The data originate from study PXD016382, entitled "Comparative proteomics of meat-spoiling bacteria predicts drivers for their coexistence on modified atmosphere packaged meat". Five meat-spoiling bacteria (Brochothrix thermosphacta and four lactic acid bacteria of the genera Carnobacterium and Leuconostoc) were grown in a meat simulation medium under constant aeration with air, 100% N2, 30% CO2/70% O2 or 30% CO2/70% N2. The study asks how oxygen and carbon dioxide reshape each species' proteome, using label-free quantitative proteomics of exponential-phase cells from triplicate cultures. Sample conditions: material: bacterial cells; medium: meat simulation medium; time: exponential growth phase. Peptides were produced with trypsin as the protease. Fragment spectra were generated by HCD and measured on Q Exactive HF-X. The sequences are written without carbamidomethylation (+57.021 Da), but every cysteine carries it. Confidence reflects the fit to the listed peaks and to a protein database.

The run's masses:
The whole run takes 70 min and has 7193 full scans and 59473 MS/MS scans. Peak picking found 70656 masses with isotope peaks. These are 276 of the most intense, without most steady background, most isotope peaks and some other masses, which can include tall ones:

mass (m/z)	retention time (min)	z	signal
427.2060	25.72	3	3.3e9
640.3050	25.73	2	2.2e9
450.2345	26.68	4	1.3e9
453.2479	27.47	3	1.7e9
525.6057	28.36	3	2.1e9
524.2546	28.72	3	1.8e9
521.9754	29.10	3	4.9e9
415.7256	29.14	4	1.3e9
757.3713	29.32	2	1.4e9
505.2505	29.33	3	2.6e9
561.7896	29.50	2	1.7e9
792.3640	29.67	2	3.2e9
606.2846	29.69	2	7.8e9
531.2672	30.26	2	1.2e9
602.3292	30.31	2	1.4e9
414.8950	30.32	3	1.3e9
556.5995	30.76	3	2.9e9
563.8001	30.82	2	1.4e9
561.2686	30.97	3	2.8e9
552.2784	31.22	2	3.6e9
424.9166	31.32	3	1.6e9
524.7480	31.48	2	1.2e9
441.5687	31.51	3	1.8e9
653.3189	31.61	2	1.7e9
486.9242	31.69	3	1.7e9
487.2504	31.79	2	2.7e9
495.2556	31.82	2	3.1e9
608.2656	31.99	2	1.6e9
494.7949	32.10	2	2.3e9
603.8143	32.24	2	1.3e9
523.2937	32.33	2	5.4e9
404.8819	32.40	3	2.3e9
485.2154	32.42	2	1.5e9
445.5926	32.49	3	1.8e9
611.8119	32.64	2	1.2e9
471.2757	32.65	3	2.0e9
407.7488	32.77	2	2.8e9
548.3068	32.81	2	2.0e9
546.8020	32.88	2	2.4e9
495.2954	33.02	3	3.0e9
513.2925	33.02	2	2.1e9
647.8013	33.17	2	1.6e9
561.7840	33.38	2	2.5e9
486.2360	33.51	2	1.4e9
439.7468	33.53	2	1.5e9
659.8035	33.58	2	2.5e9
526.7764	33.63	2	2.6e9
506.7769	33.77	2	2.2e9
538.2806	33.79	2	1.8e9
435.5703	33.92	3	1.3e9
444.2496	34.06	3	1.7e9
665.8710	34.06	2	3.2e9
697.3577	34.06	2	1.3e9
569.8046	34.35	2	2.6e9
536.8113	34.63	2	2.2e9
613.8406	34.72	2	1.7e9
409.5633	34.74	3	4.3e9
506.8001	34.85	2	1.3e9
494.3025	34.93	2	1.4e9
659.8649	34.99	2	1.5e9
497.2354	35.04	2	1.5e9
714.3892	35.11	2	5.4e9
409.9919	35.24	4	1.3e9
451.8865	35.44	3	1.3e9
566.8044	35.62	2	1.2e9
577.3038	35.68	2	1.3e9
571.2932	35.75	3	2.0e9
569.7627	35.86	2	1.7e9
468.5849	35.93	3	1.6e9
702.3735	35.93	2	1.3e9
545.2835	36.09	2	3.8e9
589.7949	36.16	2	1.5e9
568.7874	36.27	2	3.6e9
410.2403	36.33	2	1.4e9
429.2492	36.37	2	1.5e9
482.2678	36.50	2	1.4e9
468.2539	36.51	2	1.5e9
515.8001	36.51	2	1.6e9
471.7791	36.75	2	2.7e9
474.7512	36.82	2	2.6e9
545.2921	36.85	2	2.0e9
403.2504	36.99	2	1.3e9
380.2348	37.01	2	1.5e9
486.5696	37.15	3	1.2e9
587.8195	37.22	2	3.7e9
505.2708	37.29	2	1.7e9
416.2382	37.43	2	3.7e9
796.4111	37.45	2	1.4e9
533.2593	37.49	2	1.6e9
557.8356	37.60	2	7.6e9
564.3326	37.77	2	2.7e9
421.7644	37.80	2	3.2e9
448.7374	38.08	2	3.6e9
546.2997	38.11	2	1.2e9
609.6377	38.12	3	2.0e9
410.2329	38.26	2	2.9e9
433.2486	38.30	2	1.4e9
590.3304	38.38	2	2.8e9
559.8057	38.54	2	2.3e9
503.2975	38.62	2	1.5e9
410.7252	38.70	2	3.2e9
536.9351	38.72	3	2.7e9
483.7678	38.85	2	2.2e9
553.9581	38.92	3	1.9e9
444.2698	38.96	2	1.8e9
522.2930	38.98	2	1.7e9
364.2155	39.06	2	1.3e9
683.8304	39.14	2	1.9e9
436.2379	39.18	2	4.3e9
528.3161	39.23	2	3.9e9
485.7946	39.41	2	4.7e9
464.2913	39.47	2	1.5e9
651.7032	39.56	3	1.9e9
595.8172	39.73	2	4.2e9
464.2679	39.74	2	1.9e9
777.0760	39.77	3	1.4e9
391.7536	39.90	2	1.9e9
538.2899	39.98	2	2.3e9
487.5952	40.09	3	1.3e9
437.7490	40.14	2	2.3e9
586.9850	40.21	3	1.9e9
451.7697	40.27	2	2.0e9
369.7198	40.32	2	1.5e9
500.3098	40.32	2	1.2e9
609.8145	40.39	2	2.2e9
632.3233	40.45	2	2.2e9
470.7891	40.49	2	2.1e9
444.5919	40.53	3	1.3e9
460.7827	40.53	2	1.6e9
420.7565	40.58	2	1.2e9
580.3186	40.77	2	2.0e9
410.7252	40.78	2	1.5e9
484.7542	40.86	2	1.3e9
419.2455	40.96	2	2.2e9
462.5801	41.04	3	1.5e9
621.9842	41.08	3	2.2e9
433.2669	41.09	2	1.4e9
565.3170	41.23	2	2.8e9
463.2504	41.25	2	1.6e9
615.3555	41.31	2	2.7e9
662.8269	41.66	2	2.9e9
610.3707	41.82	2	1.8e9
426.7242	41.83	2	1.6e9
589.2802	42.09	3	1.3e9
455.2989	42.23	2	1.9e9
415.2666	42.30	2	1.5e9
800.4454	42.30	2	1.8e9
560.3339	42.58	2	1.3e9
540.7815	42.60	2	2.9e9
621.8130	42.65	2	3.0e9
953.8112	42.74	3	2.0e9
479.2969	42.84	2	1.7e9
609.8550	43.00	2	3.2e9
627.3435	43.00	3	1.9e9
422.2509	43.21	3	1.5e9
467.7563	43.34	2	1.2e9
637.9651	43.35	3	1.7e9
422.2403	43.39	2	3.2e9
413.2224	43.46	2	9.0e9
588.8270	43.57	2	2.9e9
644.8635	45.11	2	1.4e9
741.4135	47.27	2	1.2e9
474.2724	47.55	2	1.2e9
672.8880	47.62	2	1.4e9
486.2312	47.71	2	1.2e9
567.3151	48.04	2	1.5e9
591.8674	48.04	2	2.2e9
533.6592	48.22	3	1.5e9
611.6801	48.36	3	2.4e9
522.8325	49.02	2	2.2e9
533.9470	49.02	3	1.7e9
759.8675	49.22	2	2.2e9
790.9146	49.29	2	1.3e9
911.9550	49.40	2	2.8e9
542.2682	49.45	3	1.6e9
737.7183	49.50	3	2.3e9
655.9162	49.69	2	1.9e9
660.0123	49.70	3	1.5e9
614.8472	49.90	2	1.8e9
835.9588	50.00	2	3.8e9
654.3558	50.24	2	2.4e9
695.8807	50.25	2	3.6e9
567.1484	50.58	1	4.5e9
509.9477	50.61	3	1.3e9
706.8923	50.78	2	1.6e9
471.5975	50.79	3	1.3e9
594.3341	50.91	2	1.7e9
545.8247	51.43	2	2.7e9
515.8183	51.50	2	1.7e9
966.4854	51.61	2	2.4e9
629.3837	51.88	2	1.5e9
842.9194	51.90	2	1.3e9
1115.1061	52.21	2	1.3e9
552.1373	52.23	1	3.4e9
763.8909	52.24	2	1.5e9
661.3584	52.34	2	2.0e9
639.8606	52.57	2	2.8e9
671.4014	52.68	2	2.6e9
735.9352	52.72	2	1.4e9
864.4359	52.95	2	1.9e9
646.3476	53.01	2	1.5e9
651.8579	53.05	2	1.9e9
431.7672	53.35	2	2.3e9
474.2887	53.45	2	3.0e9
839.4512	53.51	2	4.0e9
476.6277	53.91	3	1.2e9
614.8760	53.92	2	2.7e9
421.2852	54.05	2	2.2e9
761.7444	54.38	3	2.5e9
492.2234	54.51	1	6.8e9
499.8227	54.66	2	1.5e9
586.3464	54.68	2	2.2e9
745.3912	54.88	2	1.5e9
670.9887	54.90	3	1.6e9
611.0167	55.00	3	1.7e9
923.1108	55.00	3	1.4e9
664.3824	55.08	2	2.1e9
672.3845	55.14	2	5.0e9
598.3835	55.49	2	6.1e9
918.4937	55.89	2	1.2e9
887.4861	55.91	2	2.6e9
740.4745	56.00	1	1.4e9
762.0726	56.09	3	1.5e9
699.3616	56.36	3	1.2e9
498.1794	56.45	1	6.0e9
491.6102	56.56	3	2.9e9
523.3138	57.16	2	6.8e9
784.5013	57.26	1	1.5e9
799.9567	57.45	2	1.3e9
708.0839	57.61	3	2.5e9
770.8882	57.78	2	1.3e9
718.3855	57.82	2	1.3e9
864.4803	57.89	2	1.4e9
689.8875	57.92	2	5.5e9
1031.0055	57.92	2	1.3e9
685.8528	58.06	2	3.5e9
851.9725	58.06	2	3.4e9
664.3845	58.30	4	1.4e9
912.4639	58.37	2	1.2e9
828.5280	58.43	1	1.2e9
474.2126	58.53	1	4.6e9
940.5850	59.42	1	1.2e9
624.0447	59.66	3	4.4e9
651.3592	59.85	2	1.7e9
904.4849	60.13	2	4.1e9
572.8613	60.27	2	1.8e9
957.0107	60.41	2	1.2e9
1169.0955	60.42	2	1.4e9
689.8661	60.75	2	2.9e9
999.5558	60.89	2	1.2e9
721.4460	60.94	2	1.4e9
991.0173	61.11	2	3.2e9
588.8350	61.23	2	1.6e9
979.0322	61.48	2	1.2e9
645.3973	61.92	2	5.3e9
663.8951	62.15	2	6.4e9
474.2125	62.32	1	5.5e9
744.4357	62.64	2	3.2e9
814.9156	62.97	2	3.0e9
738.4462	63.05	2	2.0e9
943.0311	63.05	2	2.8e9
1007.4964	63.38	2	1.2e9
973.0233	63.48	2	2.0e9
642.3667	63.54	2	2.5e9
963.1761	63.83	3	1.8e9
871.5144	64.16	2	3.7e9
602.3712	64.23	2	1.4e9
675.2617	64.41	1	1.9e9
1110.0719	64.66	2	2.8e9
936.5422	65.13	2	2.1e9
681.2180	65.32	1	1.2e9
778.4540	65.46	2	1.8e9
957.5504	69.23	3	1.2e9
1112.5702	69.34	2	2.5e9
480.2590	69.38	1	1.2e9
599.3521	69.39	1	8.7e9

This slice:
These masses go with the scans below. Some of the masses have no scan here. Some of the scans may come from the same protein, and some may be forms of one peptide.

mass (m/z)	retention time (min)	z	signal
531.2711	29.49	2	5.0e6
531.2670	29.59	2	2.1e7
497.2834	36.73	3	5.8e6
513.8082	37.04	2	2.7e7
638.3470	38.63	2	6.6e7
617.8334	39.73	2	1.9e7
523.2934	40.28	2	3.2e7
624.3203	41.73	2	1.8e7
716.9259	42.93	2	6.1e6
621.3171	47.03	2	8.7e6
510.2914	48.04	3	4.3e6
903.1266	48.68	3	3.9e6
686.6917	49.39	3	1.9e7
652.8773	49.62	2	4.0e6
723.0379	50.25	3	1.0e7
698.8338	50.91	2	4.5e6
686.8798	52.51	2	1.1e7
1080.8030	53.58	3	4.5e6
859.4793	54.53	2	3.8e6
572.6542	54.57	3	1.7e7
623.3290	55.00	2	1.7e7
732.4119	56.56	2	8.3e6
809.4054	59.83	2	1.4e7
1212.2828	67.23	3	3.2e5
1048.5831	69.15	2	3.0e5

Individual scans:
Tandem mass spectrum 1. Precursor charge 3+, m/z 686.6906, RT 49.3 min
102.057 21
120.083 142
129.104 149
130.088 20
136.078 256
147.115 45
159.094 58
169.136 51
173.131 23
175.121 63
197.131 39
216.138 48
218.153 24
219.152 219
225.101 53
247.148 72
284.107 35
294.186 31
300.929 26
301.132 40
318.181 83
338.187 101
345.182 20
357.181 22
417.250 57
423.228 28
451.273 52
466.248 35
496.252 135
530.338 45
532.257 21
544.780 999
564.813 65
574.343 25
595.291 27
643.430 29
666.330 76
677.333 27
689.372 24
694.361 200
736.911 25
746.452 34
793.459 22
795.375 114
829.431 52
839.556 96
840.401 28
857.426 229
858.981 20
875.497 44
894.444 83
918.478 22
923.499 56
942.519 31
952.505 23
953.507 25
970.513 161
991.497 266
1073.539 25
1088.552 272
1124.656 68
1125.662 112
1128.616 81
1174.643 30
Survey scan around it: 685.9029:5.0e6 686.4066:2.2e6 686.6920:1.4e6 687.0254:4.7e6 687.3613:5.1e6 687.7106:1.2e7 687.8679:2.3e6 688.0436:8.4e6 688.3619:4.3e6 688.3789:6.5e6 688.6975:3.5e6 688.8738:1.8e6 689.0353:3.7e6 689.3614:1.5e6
Proposed sequence: SHLLNEYLPPVEAEYQR (prob. 99%)
From: DNA polymerase III PolC-type (polC, A0A7Z8G3P4)
Annotation:
102.057	immonium E
136.078	immonium Y
169.136	int(PV-CO)
175.121	y1
197.131	int(PV)
225.101	b2
294.186	int(PPV)
338.187	b3
357.181	int(LNE)
423.228	int(PPVE)
451.273	b4
466.248	y3
496.252	y8^2
544.780	y9^2
595.291	y4
666.330	y5
677.333	b6-NH3
694.361	b6
795.375	y6
829.431	a7
840.401	b7-NH3
857.426	b7
894.444	y7
942.519	a8
952.505	b8-H2O
953.507	b8-H2O isotope
970.513	b8
991.497	y8
1088.552	y9
Probably co-isolated: FVGNNPVLLVGNK, 2+, precursor 685.90. Ions: y1 147.115, b2 247.148, y3 318.181, y4 417.250, y5 530.338, b5 532.257, y11 1124.656

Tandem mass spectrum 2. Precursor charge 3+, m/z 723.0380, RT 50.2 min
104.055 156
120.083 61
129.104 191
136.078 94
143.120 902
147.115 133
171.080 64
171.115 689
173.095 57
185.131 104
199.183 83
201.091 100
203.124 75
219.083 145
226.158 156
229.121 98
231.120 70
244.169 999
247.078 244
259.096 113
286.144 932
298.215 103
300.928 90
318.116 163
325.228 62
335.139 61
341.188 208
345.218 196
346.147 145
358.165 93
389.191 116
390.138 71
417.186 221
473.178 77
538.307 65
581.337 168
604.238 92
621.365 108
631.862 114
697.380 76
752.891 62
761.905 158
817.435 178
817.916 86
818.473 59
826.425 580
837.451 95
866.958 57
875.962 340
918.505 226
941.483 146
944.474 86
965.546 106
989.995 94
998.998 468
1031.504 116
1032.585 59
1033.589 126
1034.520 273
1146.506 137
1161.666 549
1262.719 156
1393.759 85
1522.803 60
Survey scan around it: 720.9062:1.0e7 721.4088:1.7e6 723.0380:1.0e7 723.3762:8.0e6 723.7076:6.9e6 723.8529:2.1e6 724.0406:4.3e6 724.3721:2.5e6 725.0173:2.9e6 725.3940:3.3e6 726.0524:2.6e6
Proposed sequence: VADMVEEMTPVKTDLYTPK (prob. 99%)
From: DNA polymerase III PolC-type (polC, A0A7Z8G3P4)
Annotation:
104.055	immonium M
129.104	y1-H2O
136.078	immonium Y
143.120	a2
147.115	y1
171.115	b2
203.124	int(MV-CO)
219.083	int(DM-CO)
226.158	y2-H2O
229.121	int(VE)
231.120	int(MV)
244.169	y2
247.078	int(DM)
259.096	int(EE)
286.144	b3
318.116	int(ADM)
325.228	int(PVK)
345.218	y3
346.147	int(DMV)
358.165	int(VEE)
389.191	a4
390.138	int(EEM)
417.186	b4
581.337	y10^2
621.365	y5
631.862	y11^2
697.380	y12^2
761.905	y13^2
817.916	y14-NH3^2
826.425	y14^2
837.451	y7
866.958	y15-H2O^2
875.962	y15^2
941.483	y16^2
965.546	y8
989.995	y17-H2O^2
998.998	y17^2
1034.520	y18^2
1161.666	y10
1262.719	y11
1393.759	y12
1522.803	y13

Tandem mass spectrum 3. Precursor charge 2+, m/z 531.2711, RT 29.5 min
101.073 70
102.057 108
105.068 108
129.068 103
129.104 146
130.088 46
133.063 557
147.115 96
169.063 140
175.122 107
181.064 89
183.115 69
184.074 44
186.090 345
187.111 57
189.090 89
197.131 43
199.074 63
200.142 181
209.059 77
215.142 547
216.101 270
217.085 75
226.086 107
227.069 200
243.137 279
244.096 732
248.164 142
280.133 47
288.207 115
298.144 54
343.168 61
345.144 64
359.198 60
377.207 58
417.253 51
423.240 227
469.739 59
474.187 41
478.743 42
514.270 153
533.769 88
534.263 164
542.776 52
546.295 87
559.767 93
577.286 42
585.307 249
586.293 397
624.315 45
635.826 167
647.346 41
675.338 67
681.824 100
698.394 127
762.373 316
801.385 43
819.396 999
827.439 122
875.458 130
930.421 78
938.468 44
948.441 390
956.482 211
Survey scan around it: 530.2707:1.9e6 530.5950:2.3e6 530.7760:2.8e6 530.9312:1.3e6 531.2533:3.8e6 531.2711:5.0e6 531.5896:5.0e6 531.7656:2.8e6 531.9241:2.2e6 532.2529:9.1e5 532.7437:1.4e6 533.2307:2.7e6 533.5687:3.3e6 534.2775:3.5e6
Proposed sequence: IEGSEEEIR (prob. 90%)
From: DNA polymerase III PolC-type (polC, A0A7Z8G3P4)
Annotation:
102.057	immonium E
175.122	y1
215.142	a2
243.137	b2
288.207	y2
417.253	y3
546.295	y4
675.338	y5
762.373	y6
801.385	y7-H2O
819.396	y7
930.421	y8-H2O
948.441	y8

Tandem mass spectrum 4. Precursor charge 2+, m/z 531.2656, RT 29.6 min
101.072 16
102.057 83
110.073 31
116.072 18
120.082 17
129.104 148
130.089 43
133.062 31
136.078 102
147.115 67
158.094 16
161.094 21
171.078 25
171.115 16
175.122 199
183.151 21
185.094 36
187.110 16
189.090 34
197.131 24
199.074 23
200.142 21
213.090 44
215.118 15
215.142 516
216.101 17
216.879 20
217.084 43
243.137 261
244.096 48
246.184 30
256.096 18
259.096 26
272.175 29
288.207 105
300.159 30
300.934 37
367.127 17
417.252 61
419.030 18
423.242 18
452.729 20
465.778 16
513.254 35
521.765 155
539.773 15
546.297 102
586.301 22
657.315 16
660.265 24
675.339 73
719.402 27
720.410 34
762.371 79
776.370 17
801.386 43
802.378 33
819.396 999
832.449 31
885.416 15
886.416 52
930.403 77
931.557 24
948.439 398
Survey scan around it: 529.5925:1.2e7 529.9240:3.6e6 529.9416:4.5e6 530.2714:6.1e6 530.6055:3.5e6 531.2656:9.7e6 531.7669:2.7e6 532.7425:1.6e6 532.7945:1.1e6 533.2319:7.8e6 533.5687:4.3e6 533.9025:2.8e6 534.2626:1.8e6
Same precursor as scan 3 and at about the same time. The peaks in common include that scan's y1, y2, y3, y4, y5, y6, y7 and y8.
Proposed sequence: IEGSEEEIR (prob. 99%)
From: DNA polymerase III PolC-type (polC, A0A7Z8G3P4)
Annotation:
102.057	immonium E
158.094	y1-NH3
175.122	y1
189.090	int(SE-CO)
199.074	int(SE-H2O)
215.142	a2
217.084	int(SE)
243.137	b2
259.096	int(EE)
288.207	y2
300.159	b3
417.252	y3
546.297	y4
675.339	y5
762.371	y6
801.386	y7-H2O
819.396	y7
948.439	y8

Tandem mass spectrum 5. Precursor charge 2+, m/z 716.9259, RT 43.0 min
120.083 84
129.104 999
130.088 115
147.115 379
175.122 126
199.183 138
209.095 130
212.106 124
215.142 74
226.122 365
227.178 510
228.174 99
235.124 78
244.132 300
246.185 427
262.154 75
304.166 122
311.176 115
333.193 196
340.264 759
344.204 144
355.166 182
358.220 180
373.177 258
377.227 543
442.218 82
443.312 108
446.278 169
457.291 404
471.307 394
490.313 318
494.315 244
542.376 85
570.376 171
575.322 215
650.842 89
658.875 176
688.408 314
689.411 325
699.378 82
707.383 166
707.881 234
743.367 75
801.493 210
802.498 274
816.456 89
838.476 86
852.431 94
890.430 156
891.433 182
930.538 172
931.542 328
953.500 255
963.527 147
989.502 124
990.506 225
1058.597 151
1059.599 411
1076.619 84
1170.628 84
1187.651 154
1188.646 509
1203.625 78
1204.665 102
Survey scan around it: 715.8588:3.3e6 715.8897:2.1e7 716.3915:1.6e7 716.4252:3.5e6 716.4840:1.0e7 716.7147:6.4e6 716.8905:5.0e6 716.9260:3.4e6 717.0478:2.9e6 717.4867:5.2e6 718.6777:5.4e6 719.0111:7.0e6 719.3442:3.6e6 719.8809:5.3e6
Proposed sequence: KVQLFVENEVVK with an M+1 precursor (prob. 90%)
From: DNA polymerase III PolC-type (polC, A0A7Z8G3P4)
Annotation:
120.083	immonium F
129.104	y1-H2O
130.088	y1-NH3
147.115	y1
228.174	b2
246.185	y2
699.378	y6-H2O
816.456	y7
963.527	y8
1058.597	y9-H2O
1059.599	y9-H2O isotope
1076.619	y9
1187.651	y10-NH3
1188.646	y10-NH3 isotope
1204.665	y10

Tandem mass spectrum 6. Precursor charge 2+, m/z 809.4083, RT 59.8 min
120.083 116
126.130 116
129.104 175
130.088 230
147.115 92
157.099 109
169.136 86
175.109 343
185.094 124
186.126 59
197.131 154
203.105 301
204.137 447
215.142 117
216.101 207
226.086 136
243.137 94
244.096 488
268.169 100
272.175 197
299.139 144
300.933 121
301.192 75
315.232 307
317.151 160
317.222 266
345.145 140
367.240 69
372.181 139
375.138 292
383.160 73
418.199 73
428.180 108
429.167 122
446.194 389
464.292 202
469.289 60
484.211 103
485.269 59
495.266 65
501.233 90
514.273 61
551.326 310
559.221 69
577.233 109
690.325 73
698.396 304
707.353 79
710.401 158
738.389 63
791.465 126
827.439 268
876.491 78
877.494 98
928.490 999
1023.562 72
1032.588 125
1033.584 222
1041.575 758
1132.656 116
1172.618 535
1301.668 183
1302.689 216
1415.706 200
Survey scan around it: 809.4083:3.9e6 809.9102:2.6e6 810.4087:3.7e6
Proposed sequence: TTNEMLTEFSFLGK (prob. 99%)
From: DNA polymerase III PolC-type (polC, A0A7Z8G3P4)
Annotation:
120.083	immonium F
129.104	y1-H2O
130.088	y1-NH3
147.115	y1
175.109	a2
185.094	b2-H2O
186.126	y2-H2O
197.131	int(LT-H2O)
203.105	b2
204.137	y2
215.142	int(LT)
216.101	int(TN)
226.086	int(NE-H2O)
244.096	int(NE)
299.139	b3-H2O
317.151	b3
317.222	y3
345.145	int(TNE)
375.138	int(NEM)
418.199	a4
428.180	b4-H2O
429.167	b4-NH3
446.194	b4
464.292	y4
495.266	int(FSFL)
551.326	y5
559.221	b5-H2O
577.233	b5
690.325	b6
698.396	y6
827.439	y7
928.490	y8
1023.562	y9-H2O
1041.575	y9
1172.618	y10
1301.668	y11
1415.706	y12
Probably co-isolated: EIEIVGVSTIADTLR, 2+, precursor 808.46. Ions: b2 243.137, b3 372.181, b4 485.269, y8 876.491, y10 1032.588

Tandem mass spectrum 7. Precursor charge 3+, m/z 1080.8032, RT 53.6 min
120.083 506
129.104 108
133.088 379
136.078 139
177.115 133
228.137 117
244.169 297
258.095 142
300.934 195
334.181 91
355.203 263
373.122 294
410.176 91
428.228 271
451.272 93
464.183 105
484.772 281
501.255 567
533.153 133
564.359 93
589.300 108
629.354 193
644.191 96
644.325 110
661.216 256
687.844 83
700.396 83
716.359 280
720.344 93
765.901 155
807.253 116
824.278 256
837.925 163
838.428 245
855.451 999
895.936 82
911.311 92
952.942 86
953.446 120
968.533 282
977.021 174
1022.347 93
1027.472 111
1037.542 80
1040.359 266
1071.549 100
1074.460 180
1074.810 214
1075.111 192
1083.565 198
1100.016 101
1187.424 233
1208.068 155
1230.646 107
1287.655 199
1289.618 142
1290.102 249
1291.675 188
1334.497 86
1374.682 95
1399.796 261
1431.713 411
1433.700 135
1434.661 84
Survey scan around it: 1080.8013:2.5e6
Proposed sequence: CPDCQYSEFFDDGSVGSGFDLPEKPCPK with an M+2 precursor (prob. 98%)
From: DNA polymerase III PolC-type (polC, A0A7Z8G3P4)
Annotation:
120.083	immonium F
129.104	y1-H2O
136.078	immonium Y
244.169	y2
258.095	b2
355.203	int(PEK)
373.122	b3
410.176	int(FFD)
428.228	y7^2
484.772	y8^2
501.255	y4
533.153	b4
629.354	y5
644.191	b5-NH3
644.325	y11^2
661.216	b5
687.844	y12^2
716.359	y13^2
765.901	y14^2
807.253	b6-NH3
824.278	b6
837.925	y16^2
838.428	y7-NH3
855.451	y7
911.311	b7
952.942	y18^2
953.446	y18^2 isotope
968.533	y8
1022.347	b8-H2O
1040.359	b8
1074.460	parent-NH3^3
1083.565	y9
1100.016	y20^2
1187.424	b9
1208.068	y22^2
1230.646	y10
1287.655	y11
1334.497	b10
1374.682	y12
1431.713	y13

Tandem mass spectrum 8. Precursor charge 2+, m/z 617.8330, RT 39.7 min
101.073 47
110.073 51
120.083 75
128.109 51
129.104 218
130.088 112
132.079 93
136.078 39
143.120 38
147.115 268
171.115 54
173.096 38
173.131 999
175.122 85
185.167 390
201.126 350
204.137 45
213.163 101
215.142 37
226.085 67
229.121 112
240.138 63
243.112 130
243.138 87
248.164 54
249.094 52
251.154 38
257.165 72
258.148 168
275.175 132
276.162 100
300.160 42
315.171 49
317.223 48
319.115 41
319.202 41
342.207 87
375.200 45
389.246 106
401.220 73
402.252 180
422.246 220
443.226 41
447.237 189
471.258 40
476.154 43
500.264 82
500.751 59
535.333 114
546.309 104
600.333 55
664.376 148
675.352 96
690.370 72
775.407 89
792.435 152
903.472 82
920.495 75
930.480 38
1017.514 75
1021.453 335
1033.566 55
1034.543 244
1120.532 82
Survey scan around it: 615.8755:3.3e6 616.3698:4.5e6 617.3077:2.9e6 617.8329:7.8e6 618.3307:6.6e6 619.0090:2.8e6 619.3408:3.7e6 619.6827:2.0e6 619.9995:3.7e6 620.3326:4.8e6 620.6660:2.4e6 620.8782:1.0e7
Proposed sequence: SLNQQELFQK (prob. 99%)
From: DNA polymerase III PolC-type (polC, A0A7Z8G3P4)
Annotation:
101.073	immonium Q
120.083	immonium F
129.104	y1-H2O
130.088	y1-NH3
147.115	y1
173.131	a2
201.126	b2
215.142	int(EL-CO)
243.112	int(NQ)
243.138	int(EL)
257.165	y2-H2O
258.148	y2-NH3
275.175	y2
315.171	b3
422.246	y3
443.226	b4
535.333	y4
664.376	y5
775.407	y6-NH3
792.435	y6
903.472	y7-NH3
920.495	y7
1017.514	y8-NH3
1034.543	y8

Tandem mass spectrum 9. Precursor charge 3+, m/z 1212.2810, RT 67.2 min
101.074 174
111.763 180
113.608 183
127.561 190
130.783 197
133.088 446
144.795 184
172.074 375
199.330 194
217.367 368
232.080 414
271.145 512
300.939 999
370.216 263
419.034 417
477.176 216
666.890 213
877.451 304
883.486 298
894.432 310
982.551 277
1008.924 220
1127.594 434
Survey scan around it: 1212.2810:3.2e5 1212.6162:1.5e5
Proposed sequence: GNVVETFEQFIDPGHPLSQTTINLTGITDDM(+15.99)VK with an M+2 precursor (prob. 30%); alternatively GNVVETFEQFIDPGHPLSQTTIN(+0.98)LTGITDDM(+15.99)VK with an M+1 precursor (prob. 10%)
The 1 Da shift has two readings: isotope or deamidation.
From: DNA polymerase III PolC-type (polC, A0A7Z8G3P4), if the peptide is right
Annotation for the leading candidate:
172.074	b2
271.145	b3
894.432	y8
1127.594	y21^2

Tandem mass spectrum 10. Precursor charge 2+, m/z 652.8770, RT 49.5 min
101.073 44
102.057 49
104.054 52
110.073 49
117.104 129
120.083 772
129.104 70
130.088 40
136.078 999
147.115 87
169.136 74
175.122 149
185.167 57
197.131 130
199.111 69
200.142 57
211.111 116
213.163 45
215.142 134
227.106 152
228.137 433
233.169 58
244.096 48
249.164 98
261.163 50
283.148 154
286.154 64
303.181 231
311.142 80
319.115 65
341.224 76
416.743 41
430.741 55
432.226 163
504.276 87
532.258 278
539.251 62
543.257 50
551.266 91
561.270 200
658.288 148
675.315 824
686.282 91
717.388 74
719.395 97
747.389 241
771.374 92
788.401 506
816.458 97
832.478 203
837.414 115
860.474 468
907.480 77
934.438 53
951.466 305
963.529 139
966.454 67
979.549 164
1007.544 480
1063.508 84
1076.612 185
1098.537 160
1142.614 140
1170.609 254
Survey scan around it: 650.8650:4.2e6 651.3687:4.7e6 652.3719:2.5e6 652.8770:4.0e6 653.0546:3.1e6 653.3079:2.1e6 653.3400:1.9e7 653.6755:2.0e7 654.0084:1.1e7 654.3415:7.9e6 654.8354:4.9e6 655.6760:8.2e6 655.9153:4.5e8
Proposed sequence: VQLFVENEVVK with an M+1 precursor (prob. 85%)
From: DNA polymerase III PolC-type (polC, A0A7Z8G3P4)
Annotation:
101.073	immonium Q
102.057	immonium E
120.083	immonium F
129.104	y1-H2O
130.088	y1-NH3
147.115	y1
200.142	a2
211.111	b2-NH3
228.137	b2
341.224	b3
717.388	y6
816.458	y7
963.529	y8
1076.612	y9

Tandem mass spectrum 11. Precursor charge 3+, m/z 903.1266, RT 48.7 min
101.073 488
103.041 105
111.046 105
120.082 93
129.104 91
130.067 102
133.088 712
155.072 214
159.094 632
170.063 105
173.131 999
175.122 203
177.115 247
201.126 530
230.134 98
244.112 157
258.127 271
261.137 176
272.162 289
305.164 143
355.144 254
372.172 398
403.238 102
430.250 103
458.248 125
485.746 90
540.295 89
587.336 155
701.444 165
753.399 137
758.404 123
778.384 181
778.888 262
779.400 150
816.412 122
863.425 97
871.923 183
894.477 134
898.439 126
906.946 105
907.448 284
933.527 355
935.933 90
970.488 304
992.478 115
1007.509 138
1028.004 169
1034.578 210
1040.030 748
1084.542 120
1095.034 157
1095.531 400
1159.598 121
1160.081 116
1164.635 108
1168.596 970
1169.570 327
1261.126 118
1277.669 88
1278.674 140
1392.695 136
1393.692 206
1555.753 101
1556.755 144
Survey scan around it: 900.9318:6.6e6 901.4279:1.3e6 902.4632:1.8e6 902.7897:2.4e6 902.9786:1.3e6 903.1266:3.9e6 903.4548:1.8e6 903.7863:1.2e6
Proposed sequence: WGQPAIAITDHGGAQSFPDAFHAGQK (prob. 90%)
From: DNA polymerase III PolC-type (polC, A0A7Z8G3P4)
Annotation:
101.073	immonium Q
120.082	immonium F
129.104	y1-H2O
159.094	immonium W
244.112	b2
355.144	b3-NH3
372.172	b3
403.238	y4
485.746	y9^2
540.295	y5
758.404	y7
779.400	y23^3
935.933	y18^2
970.488	y9
992.478	y19^2
1028.004	y20^2
1084.542	y21^2
1159.598	y23-H2O^2
1160.081	y23-NH3^2
1168.596	y23^2
1261.126	y25^2

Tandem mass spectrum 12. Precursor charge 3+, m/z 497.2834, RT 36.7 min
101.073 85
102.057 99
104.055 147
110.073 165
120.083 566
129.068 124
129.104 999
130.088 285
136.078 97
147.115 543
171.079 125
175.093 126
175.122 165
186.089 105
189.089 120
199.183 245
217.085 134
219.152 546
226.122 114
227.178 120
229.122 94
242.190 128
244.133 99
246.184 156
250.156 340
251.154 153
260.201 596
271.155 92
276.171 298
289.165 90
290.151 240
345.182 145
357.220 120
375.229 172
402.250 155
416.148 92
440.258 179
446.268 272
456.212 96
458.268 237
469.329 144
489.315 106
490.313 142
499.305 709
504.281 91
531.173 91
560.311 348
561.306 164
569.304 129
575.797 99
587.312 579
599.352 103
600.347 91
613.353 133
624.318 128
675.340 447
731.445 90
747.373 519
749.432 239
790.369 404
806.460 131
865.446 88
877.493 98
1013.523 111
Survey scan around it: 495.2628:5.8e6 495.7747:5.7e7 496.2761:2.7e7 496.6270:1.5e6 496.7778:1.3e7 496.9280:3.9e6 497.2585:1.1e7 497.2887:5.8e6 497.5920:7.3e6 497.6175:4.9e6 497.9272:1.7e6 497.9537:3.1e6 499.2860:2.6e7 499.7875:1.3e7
Proposed sequence: ILIHSQGGANPLNR (prob. 90%)
From: DNA polymerase III PolC-type (polC, A0A7Z8G3P4)
Annotation:
101.073	immonium Q
110.073	immonium H
175.122	y1
186.089	int(GGA)
199.183	a2
227.178	b2
250.156	y4^2
271.155	y2-H2O
289.165	y2
375.229	b7^2
402.250	y3
499.305	y4
575.797	y11^2
613.353	y5
749.432	b7
806.460	b8
877.493	b9
1013.523	y10

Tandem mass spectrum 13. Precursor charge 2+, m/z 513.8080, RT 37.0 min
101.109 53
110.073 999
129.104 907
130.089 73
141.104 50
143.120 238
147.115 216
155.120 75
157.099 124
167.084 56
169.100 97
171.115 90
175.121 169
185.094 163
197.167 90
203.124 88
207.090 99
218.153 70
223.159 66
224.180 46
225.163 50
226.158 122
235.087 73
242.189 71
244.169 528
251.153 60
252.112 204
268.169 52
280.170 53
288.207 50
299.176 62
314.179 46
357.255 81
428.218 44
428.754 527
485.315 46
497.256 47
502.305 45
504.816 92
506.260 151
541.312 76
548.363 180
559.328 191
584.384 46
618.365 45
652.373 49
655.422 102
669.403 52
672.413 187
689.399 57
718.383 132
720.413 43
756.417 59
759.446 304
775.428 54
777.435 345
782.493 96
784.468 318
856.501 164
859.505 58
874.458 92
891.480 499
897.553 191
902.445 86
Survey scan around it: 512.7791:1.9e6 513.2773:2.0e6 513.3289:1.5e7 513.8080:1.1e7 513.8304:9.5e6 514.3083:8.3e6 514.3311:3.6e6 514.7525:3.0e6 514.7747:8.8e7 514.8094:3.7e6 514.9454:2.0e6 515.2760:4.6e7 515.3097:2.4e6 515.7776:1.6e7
Proposed sequence: AVPSLGANVAK (prob. 99%)
From: DNA polymerase III PolC-type (polC, A0A7Z8G3P4)
Annotation:
101.109	immonium K
129.104	y1-H2O
130.089	y1-NH3
143.120	a2
147.115	y1
171.115	b2
218.153	y2
268.169	b3
280.170	y6^2
428.754	y9^2
502.305	y5
559.328	y6
672.413	y7
759.446	y8
856.501	y9
Probably co-isolated: HNGGDFILR, 2+, precursor 514.77. Ions: y1 175.121, b2 252.112, y2 288.207, y4 548.363, y6 720.413, y7 777.435, y8 891.480

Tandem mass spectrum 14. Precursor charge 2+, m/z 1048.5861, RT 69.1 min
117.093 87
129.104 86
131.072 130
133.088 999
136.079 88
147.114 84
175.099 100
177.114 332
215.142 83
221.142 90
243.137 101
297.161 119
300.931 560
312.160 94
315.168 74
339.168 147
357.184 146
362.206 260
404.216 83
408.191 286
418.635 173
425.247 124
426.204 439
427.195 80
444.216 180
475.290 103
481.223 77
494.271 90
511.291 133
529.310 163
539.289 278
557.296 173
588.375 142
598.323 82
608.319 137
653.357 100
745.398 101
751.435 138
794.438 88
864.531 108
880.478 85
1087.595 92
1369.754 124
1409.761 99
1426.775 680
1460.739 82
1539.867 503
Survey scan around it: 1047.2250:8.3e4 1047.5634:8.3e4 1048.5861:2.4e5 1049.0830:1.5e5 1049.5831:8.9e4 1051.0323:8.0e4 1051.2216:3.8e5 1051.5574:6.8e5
Proposed sequence: ELNSIIGN(+0.98)GFSVIYLISQK (prob. 85%)
From: DNA polymerase III PolC-type (polC, A0A7Z8G3P4)
Annotation:
129.104	y1-H2O
136.079	immonium Y
147.114	y1
215.142	a2
243.137	b2
297.161	int(LNS-H2O)
315.168	int(LNS)
339.168	b3-H2O
357.184	b3
362.206	y3
426.204	b4-H2O
427.195	b4-NH3
444.216	b4
475.290	y4
539.289	b5-H2O
557.296	b5
588.375	y5
653.357	b6-NH3
751.435	y6
864.531	y7
1369.754	y12
1409.761	y13-NH3
1426.775	y13
1539.867	y14

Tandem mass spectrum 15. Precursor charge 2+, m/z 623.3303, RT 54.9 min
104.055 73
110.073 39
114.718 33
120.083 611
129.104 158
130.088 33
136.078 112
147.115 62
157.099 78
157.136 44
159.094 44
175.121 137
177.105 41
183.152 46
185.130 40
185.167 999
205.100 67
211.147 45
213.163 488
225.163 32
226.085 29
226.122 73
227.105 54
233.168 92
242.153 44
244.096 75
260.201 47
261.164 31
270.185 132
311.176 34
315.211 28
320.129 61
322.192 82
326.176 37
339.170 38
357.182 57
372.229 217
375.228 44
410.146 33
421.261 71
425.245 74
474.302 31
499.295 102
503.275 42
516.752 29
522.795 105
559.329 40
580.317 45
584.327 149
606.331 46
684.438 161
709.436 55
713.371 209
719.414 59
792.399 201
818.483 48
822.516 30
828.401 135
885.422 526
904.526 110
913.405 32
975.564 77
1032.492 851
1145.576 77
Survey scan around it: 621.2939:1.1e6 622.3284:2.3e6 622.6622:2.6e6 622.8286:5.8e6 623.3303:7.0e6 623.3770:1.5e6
Proposed sequence: VLFGDEYVFR with an M+1 precursor (prob. 99%)
From: DNA polymerase III PolC-type (polC, A0A7Z8G3P4)
Annotation:
120.083	immonium F
136.078	immonium Y
175.121	y1
177.105	int(FG-CO)
185.167	a2
205.100	int(FG)
213.163	b2
233.168	int(LF-CO)
261.164	int(LF)
320.129	int(FGD)
322.192	y2
421.261	y3
516.752	y8^2
584.327	y4
713.371	y5
828.401	y6
885.422	y7
1032.492	y8
1145.576	y9

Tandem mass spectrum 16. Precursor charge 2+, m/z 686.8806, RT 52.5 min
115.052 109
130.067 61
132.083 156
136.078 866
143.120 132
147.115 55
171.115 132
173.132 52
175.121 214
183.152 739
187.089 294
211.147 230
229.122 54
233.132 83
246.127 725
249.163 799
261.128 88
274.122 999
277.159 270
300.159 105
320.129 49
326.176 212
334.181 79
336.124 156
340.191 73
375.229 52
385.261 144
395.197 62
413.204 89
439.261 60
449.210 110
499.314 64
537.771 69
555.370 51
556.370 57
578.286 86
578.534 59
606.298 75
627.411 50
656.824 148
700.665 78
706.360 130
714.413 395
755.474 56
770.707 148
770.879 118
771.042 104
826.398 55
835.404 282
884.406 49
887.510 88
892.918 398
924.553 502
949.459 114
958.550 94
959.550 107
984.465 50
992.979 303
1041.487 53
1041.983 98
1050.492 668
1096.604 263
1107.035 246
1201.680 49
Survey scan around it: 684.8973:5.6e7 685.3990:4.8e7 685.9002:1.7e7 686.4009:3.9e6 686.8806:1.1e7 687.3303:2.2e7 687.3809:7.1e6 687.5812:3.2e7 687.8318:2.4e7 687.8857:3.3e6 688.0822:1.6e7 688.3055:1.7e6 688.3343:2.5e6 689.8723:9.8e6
Proposed sequence: LYGDPLPEIVEK (prob. 99%)
From: DNA polymerase III PolC-type (polC, A0A7Z8G3P4)
Annotation:
136.078	immonium Y
147.115	y1
249.163	a2
277.159	b2
326.176	int(DPL)
334.181	b3
336.124	int(YGD)
340.191	int(LPE)
375.229	y3
439.261	int(PEIV)
449.210	b4
714.413	y6
924.553	y8
1096.604	y10

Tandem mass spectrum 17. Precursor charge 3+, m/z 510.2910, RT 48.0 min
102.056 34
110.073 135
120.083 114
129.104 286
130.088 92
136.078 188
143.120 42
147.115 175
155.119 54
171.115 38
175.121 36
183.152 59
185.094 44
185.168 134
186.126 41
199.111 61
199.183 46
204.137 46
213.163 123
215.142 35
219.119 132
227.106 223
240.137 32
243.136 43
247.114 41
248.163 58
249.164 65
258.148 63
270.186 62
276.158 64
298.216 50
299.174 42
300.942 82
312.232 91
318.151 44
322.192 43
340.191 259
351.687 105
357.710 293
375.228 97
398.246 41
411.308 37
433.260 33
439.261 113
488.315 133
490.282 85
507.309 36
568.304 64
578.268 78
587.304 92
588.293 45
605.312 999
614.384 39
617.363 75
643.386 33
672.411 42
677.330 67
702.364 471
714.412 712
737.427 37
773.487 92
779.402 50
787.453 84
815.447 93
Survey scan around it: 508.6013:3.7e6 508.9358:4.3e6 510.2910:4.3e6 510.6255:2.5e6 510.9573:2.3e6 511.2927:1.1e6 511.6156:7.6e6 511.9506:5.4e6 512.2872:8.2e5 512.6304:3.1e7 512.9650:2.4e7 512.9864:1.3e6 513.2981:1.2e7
Compared with scan 16, this peptide measures about 156.10 Da heavier. The peaks in common include that scan's y1, y3 and y6. Shifted by that mass: scan 16's b2 to 433.260 (b3 here), b3 to 490.282 (b4 here), b4 to 605.312 (b5 here).
Proposed sequence: RLYGDPLPEIVEK (prob. 99%)
From: DNA polymerase III PolC-type (polC, A0A7Z8G3P4)
Annotation:
102.056	immonium E
129.104	y1-H2O
130.088	y1-NH3
136.078	immonium Y
147.115	y1
185.168	int(IV-CO)
199.111	int(PE-CO)
213.163	int(IV)
215.142	int(EI-CO)
227.106	int(PE)
243.136	int(EI)
258.148	y2-H2O
276.158	y2
340.191	int(LPE)
351.687	b6^2
357.710	y6^2
375.228	y3
433.260	b3
439.261	int(PEIV)
488.315	y4
490.282	b4
568.304	int(PEIVE)
587.304	b5-H2O
605.312	b5
617.363	y5
702.364	b6
714.412	y6
787.453	a7
815.447	b7

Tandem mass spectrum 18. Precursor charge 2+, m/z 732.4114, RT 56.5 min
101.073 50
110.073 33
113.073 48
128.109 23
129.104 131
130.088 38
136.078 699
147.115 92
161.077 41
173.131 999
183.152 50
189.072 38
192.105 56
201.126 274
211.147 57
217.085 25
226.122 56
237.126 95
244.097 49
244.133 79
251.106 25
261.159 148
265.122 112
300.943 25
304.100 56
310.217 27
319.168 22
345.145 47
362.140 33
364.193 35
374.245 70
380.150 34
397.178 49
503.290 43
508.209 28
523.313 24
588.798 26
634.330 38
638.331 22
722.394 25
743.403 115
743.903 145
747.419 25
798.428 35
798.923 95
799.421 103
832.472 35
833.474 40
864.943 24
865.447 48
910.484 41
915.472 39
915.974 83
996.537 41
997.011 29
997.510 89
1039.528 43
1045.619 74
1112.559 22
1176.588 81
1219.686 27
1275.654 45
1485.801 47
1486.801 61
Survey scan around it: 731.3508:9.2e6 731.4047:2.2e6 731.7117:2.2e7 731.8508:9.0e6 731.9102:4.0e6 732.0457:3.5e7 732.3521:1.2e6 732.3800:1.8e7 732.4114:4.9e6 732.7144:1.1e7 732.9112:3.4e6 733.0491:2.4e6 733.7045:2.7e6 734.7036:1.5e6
Proposed sequence: SGVSSPLINNLFSK with an M+1 precursor (prob. 65%)
From: DNA polymerase III PolC-type (polC, A0A7Z8G3P4), if the peptide is right
Annotation:
129.104	y1-H2O
130.088	y1-NH3
147.115	y1
226.122	b3-H2O
244.133	b3
364.193	y3-NH3
523.313	y9^2
722.394	y6
1045.619	y9
1219.686	y11

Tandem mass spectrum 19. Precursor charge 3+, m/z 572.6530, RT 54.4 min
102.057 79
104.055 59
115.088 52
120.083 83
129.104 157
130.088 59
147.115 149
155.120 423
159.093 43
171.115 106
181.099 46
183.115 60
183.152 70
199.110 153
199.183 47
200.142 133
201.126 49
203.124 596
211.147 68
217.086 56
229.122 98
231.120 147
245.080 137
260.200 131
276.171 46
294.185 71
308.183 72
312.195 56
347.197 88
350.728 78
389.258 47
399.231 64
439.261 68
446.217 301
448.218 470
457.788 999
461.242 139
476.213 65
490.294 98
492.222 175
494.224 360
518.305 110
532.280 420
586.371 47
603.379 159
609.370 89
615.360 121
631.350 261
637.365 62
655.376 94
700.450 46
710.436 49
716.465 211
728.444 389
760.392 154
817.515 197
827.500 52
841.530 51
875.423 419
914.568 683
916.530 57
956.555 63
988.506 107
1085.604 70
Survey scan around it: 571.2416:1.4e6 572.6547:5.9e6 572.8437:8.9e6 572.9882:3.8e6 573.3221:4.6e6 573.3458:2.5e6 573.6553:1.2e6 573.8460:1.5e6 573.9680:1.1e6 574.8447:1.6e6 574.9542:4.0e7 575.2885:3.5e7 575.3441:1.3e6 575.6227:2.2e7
Proposed sequence: FKIEPIIDEVANAEK (prob. 99%)
From: DNA polymerase III PolC-type (polC, A0A7Z8G3P4)
Annotation:
102.057	immonium E
120.083	immonium F
129.104	y1-H2O
130.088	y1-NH3
147.115	y1
276.171	b2
308.183	b5^2
347.197	y3
389.258	b3
439.261	int(PIID)
461.242	y4
518.305	b4
532.280	y5
615.360	b5
631.350	y6
700.450	a6
710.436	b6-H2O
728.444	b6
760.392	y7
841.530	b7
875.423	y8
956.555	b8
988.506	y9
1085.604	b9
Probably co-isolated: VMPTILTEIK, 2+, precursor 572.84. Ions: b2 231.120, y2 260.200, y4 490.294, y5 603.379, y6 716.465, y7 817.515, y8 914.568

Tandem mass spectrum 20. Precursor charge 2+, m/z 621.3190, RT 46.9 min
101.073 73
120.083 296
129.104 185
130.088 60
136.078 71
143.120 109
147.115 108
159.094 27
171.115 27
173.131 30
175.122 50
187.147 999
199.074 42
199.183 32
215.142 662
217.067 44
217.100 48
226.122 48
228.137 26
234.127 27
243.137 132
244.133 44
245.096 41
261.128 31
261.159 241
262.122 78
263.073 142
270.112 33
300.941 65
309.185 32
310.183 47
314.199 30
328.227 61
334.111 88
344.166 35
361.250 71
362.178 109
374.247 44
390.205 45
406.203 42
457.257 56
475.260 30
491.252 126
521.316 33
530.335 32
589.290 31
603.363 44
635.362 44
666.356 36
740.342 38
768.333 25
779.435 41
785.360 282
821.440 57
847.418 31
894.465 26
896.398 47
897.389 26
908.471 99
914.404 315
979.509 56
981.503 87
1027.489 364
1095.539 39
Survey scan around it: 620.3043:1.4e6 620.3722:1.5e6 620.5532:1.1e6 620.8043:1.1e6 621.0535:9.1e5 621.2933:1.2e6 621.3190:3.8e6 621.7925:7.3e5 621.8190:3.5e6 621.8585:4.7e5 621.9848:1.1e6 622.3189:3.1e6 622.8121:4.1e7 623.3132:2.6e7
Proposed sequence: TLIEYMTENK (prob. 99%)
From: DNA polymerase III PolC-type (polC, A0A7Z8G3P4)
Annotation:
129.104	y1-H2O
130.088	y1-NH3
136.078	immonium Y
147.115	y1
187.147	a2
215.142	b2
243.137	int(IE)
244.133	y2-NH3
261.159	y2
328.227	b3
390.205	y3
406.203	int(IEY)
491.252	y4
768.333	y6-NH3
785.360	y6
896.398	y7-H2O
914.404	y7
1027.489	y8
Probably co-isolated: M(+15.99)DASWNFINK, 2+, precursor 621.29. Ions: b2 263.073, b3 334.111, y3 374.247, y4 521.316, y5 635.362, y6 821.440, y7 908.471, y8 979.509

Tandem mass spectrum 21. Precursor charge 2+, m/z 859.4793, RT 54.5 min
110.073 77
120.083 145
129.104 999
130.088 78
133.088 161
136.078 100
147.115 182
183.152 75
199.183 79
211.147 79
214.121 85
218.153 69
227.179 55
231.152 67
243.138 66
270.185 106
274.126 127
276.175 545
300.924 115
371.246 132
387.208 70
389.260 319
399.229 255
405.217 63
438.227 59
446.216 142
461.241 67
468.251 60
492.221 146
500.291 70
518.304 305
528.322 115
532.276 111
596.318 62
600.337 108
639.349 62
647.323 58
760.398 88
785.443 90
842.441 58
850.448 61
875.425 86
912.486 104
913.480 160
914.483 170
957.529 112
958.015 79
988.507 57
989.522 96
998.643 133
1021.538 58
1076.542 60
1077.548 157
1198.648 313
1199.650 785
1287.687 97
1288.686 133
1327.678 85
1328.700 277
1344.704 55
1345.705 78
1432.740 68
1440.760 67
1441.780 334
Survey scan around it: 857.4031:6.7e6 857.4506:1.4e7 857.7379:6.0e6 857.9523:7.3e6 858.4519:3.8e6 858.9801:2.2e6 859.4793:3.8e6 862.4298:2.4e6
Proposed sequence: FKIEPIIDEVANAEK with an M+2 precursor (prob. 99%)
From: DNA polymerase III PolC-type (polC, A0A7Z8G3P4)
Annotation:
120.083	immonium F
129.104	y1-H2O
130.088	y1-NH3
147.115	y1
276.175	b2
371.246	b3-H2O
389.260	b3
461.241	y4
500.291	b4-H2O
518.304	b4
532.276	y5
760.398	y7
875.425	y8
988.507	y9
1198.648	y11
1199.650	y11 isotope
1327.678	y12

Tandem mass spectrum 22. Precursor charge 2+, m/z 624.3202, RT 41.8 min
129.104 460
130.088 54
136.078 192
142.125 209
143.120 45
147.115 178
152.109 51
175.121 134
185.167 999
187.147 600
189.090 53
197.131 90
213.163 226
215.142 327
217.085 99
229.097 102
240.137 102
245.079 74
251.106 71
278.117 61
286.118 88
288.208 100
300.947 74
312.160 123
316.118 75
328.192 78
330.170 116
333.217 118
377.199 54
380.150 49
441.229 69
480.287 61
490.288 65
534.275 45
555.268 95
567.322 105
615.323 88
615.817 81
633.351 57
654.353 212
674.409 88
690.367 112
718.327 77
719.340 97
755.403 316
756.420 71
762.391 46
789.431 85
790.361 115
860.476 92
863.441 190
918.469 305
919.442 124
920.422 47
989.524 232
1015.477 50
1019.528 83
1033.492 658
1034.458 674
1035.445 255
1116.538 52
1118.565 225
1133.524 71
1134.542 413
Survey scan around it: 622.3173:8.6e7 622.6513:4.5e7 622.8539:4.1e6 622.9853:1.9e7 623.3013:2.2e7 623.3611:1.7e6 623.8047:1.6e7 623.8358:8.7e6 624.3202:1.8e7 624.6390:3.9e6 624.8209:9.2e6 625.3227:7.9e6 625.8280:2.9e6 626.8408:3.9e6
Proposed sequence: ITDYTSSFSVK (prob. 99%)
From: DNA polymerase III PolC-type (polC, A0A7Z8G3P4)
Annotation:
129.104	y1-H2O
130.088	y1-NH3
136.078	immonium Y
147.115	y1
187.147	a2
197.131	b2-H2O
215.142	b2
312.160	b3-H2O
330.170	b3
333.217	y3
380.150	int(TDY)
480.287	y4
567.322	y5
654.353	y6
755.403	y7
918.469	y8
1015.477	y9-H2O
1033.492	y9
1116.538	y10-H2O
1134.542	y10

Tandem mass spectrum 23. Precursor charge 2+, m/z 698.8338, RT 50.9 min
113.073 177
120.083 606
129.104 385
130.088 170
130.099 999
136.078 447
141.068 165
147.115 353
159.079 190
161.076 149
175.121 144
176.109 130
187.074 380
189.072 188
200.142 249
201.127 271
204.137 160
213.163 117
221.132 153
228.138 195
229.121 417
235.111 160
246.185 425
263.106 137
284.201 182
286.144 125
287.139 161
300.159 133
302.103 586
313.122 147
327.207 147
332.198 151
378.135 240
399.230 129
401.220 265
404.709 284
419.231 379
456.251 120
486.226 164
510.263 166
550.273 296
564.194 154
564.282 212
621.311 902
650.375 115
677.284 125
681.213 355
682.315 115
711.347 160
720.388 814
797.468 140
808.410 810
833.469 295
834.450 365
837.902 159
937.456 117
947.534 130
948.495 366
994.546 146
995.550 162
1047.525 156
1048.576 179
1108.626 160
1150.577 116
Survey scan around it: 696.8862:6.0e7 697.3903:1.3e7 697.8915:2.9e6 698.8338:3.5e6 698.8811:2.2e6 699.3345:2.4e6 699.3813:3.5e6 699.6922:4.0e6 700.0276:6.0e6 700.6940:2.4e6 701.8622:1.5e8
Proposed sequence: ADDFDLVAMSQGK (prob. 99%)
From: DNA polymerase III PolC-type (polC, A0A7Z8G3P4)
Annotation:
120.083	immonium F
129.104	y1-H2O
130.088	y1-NH3
147.115	y1
159.079	a2
187.074	b2
204.137	y2
284.201	int(LVA)
302.103	b3
332.198	y3
378.135	int(DDF)
399.230	int(DLVA)
401.220	y4-H2O
419.231	y4
550.273	y5
621.311	y6
677.284	b6
720.388	y7
833.469	y8
948.495	y9
Probably co-isolated: FTGQGEKLDALEPFYPER, 3+, precursor 699.69. Ions: y1 175.121, y4 564.282, y6 808.410, y7 937.456, b10 1047.525

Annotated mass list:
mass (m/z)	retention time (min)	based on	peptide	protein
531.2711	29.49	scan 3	IEGSEEEIR	polC
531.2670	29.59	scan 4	IEGSEEEIR	polC
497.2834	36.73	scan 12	ILIHSQGGANPLNR	polC
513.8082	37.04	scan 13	AVPSLGANVAK	polC
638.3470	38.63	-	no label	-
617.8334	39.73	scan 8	SLNQQELFQK	polC
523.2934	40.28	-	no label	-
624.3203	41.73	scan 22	ITDYTSSFSVK	polC
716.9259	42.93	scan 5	KVQLFVENEVVK with an M+1 precursor	polC
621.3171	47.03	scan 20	TLIEYMTENK	polC
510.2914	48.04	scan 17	RLYGDPLPEIVEK	polC
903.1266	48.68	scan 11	WGQPAIAITDHGGAQSFPDAFHAGQK	polC
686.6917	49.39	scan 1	SHLLNEYLPPVEAEYQR	polC
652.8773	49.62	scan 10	VQLFVENEVVK with an M+1 precursor	polC
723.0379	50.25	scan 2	VADMVEEMTPVKTDLYTPK	polC
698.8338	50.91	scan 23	ADDFDLVAMSQGK	polC
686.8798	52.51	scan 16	LYGDPLPEIVEK	polC
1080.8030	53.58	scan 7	CPDCQYSEFFDDGSVGSGFDLPEKPCPK with an M+2 precursor	polC
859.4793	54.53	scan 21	FKIEPIIDEVANAEK with an M+2 precursor	polC
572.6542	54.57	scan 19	FKIEPIIDEVANAEK	polC
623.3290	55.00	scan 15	VLFGDEYVFR with an M+1 precursor	polC
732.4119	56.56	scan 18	SGVSSPLINNLFSK with an M+1 precursor (uncertain)	polC, if the peptide is right
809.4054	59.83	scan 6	TTNEMLTEFSFLGK	polC
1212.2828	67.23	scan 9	GNVVETFEQFIDPGHPLSQTTINLTGITDDM(+15.99)VK with an M+2 precursor (only a guess)	polC, if the peptide is right
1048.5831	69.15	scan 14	ELNSIIGN(+0.98)GFSVIYLISQK	polC

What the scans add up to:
- Scans 1, 2, 3, 4, 5, 6, 7, 8, 10, 11, 12, 13, 14, 15, 16, 17, 19, 20, 21, 22 and 23: 19 peptides of DNA polymerase III PolC-type (polC, A0A7Z8G3P4). These scans cover residues 2-11, 126-154, 160-174, 270-280, 369-394, 757-770, 780-793, 807-834, 843-855, 860-878, 919-946, 992-1001, 1306-1318, 1385-1395 and 1421-1430 of its 1447 residues. Scans 9 and 18 may belong here too.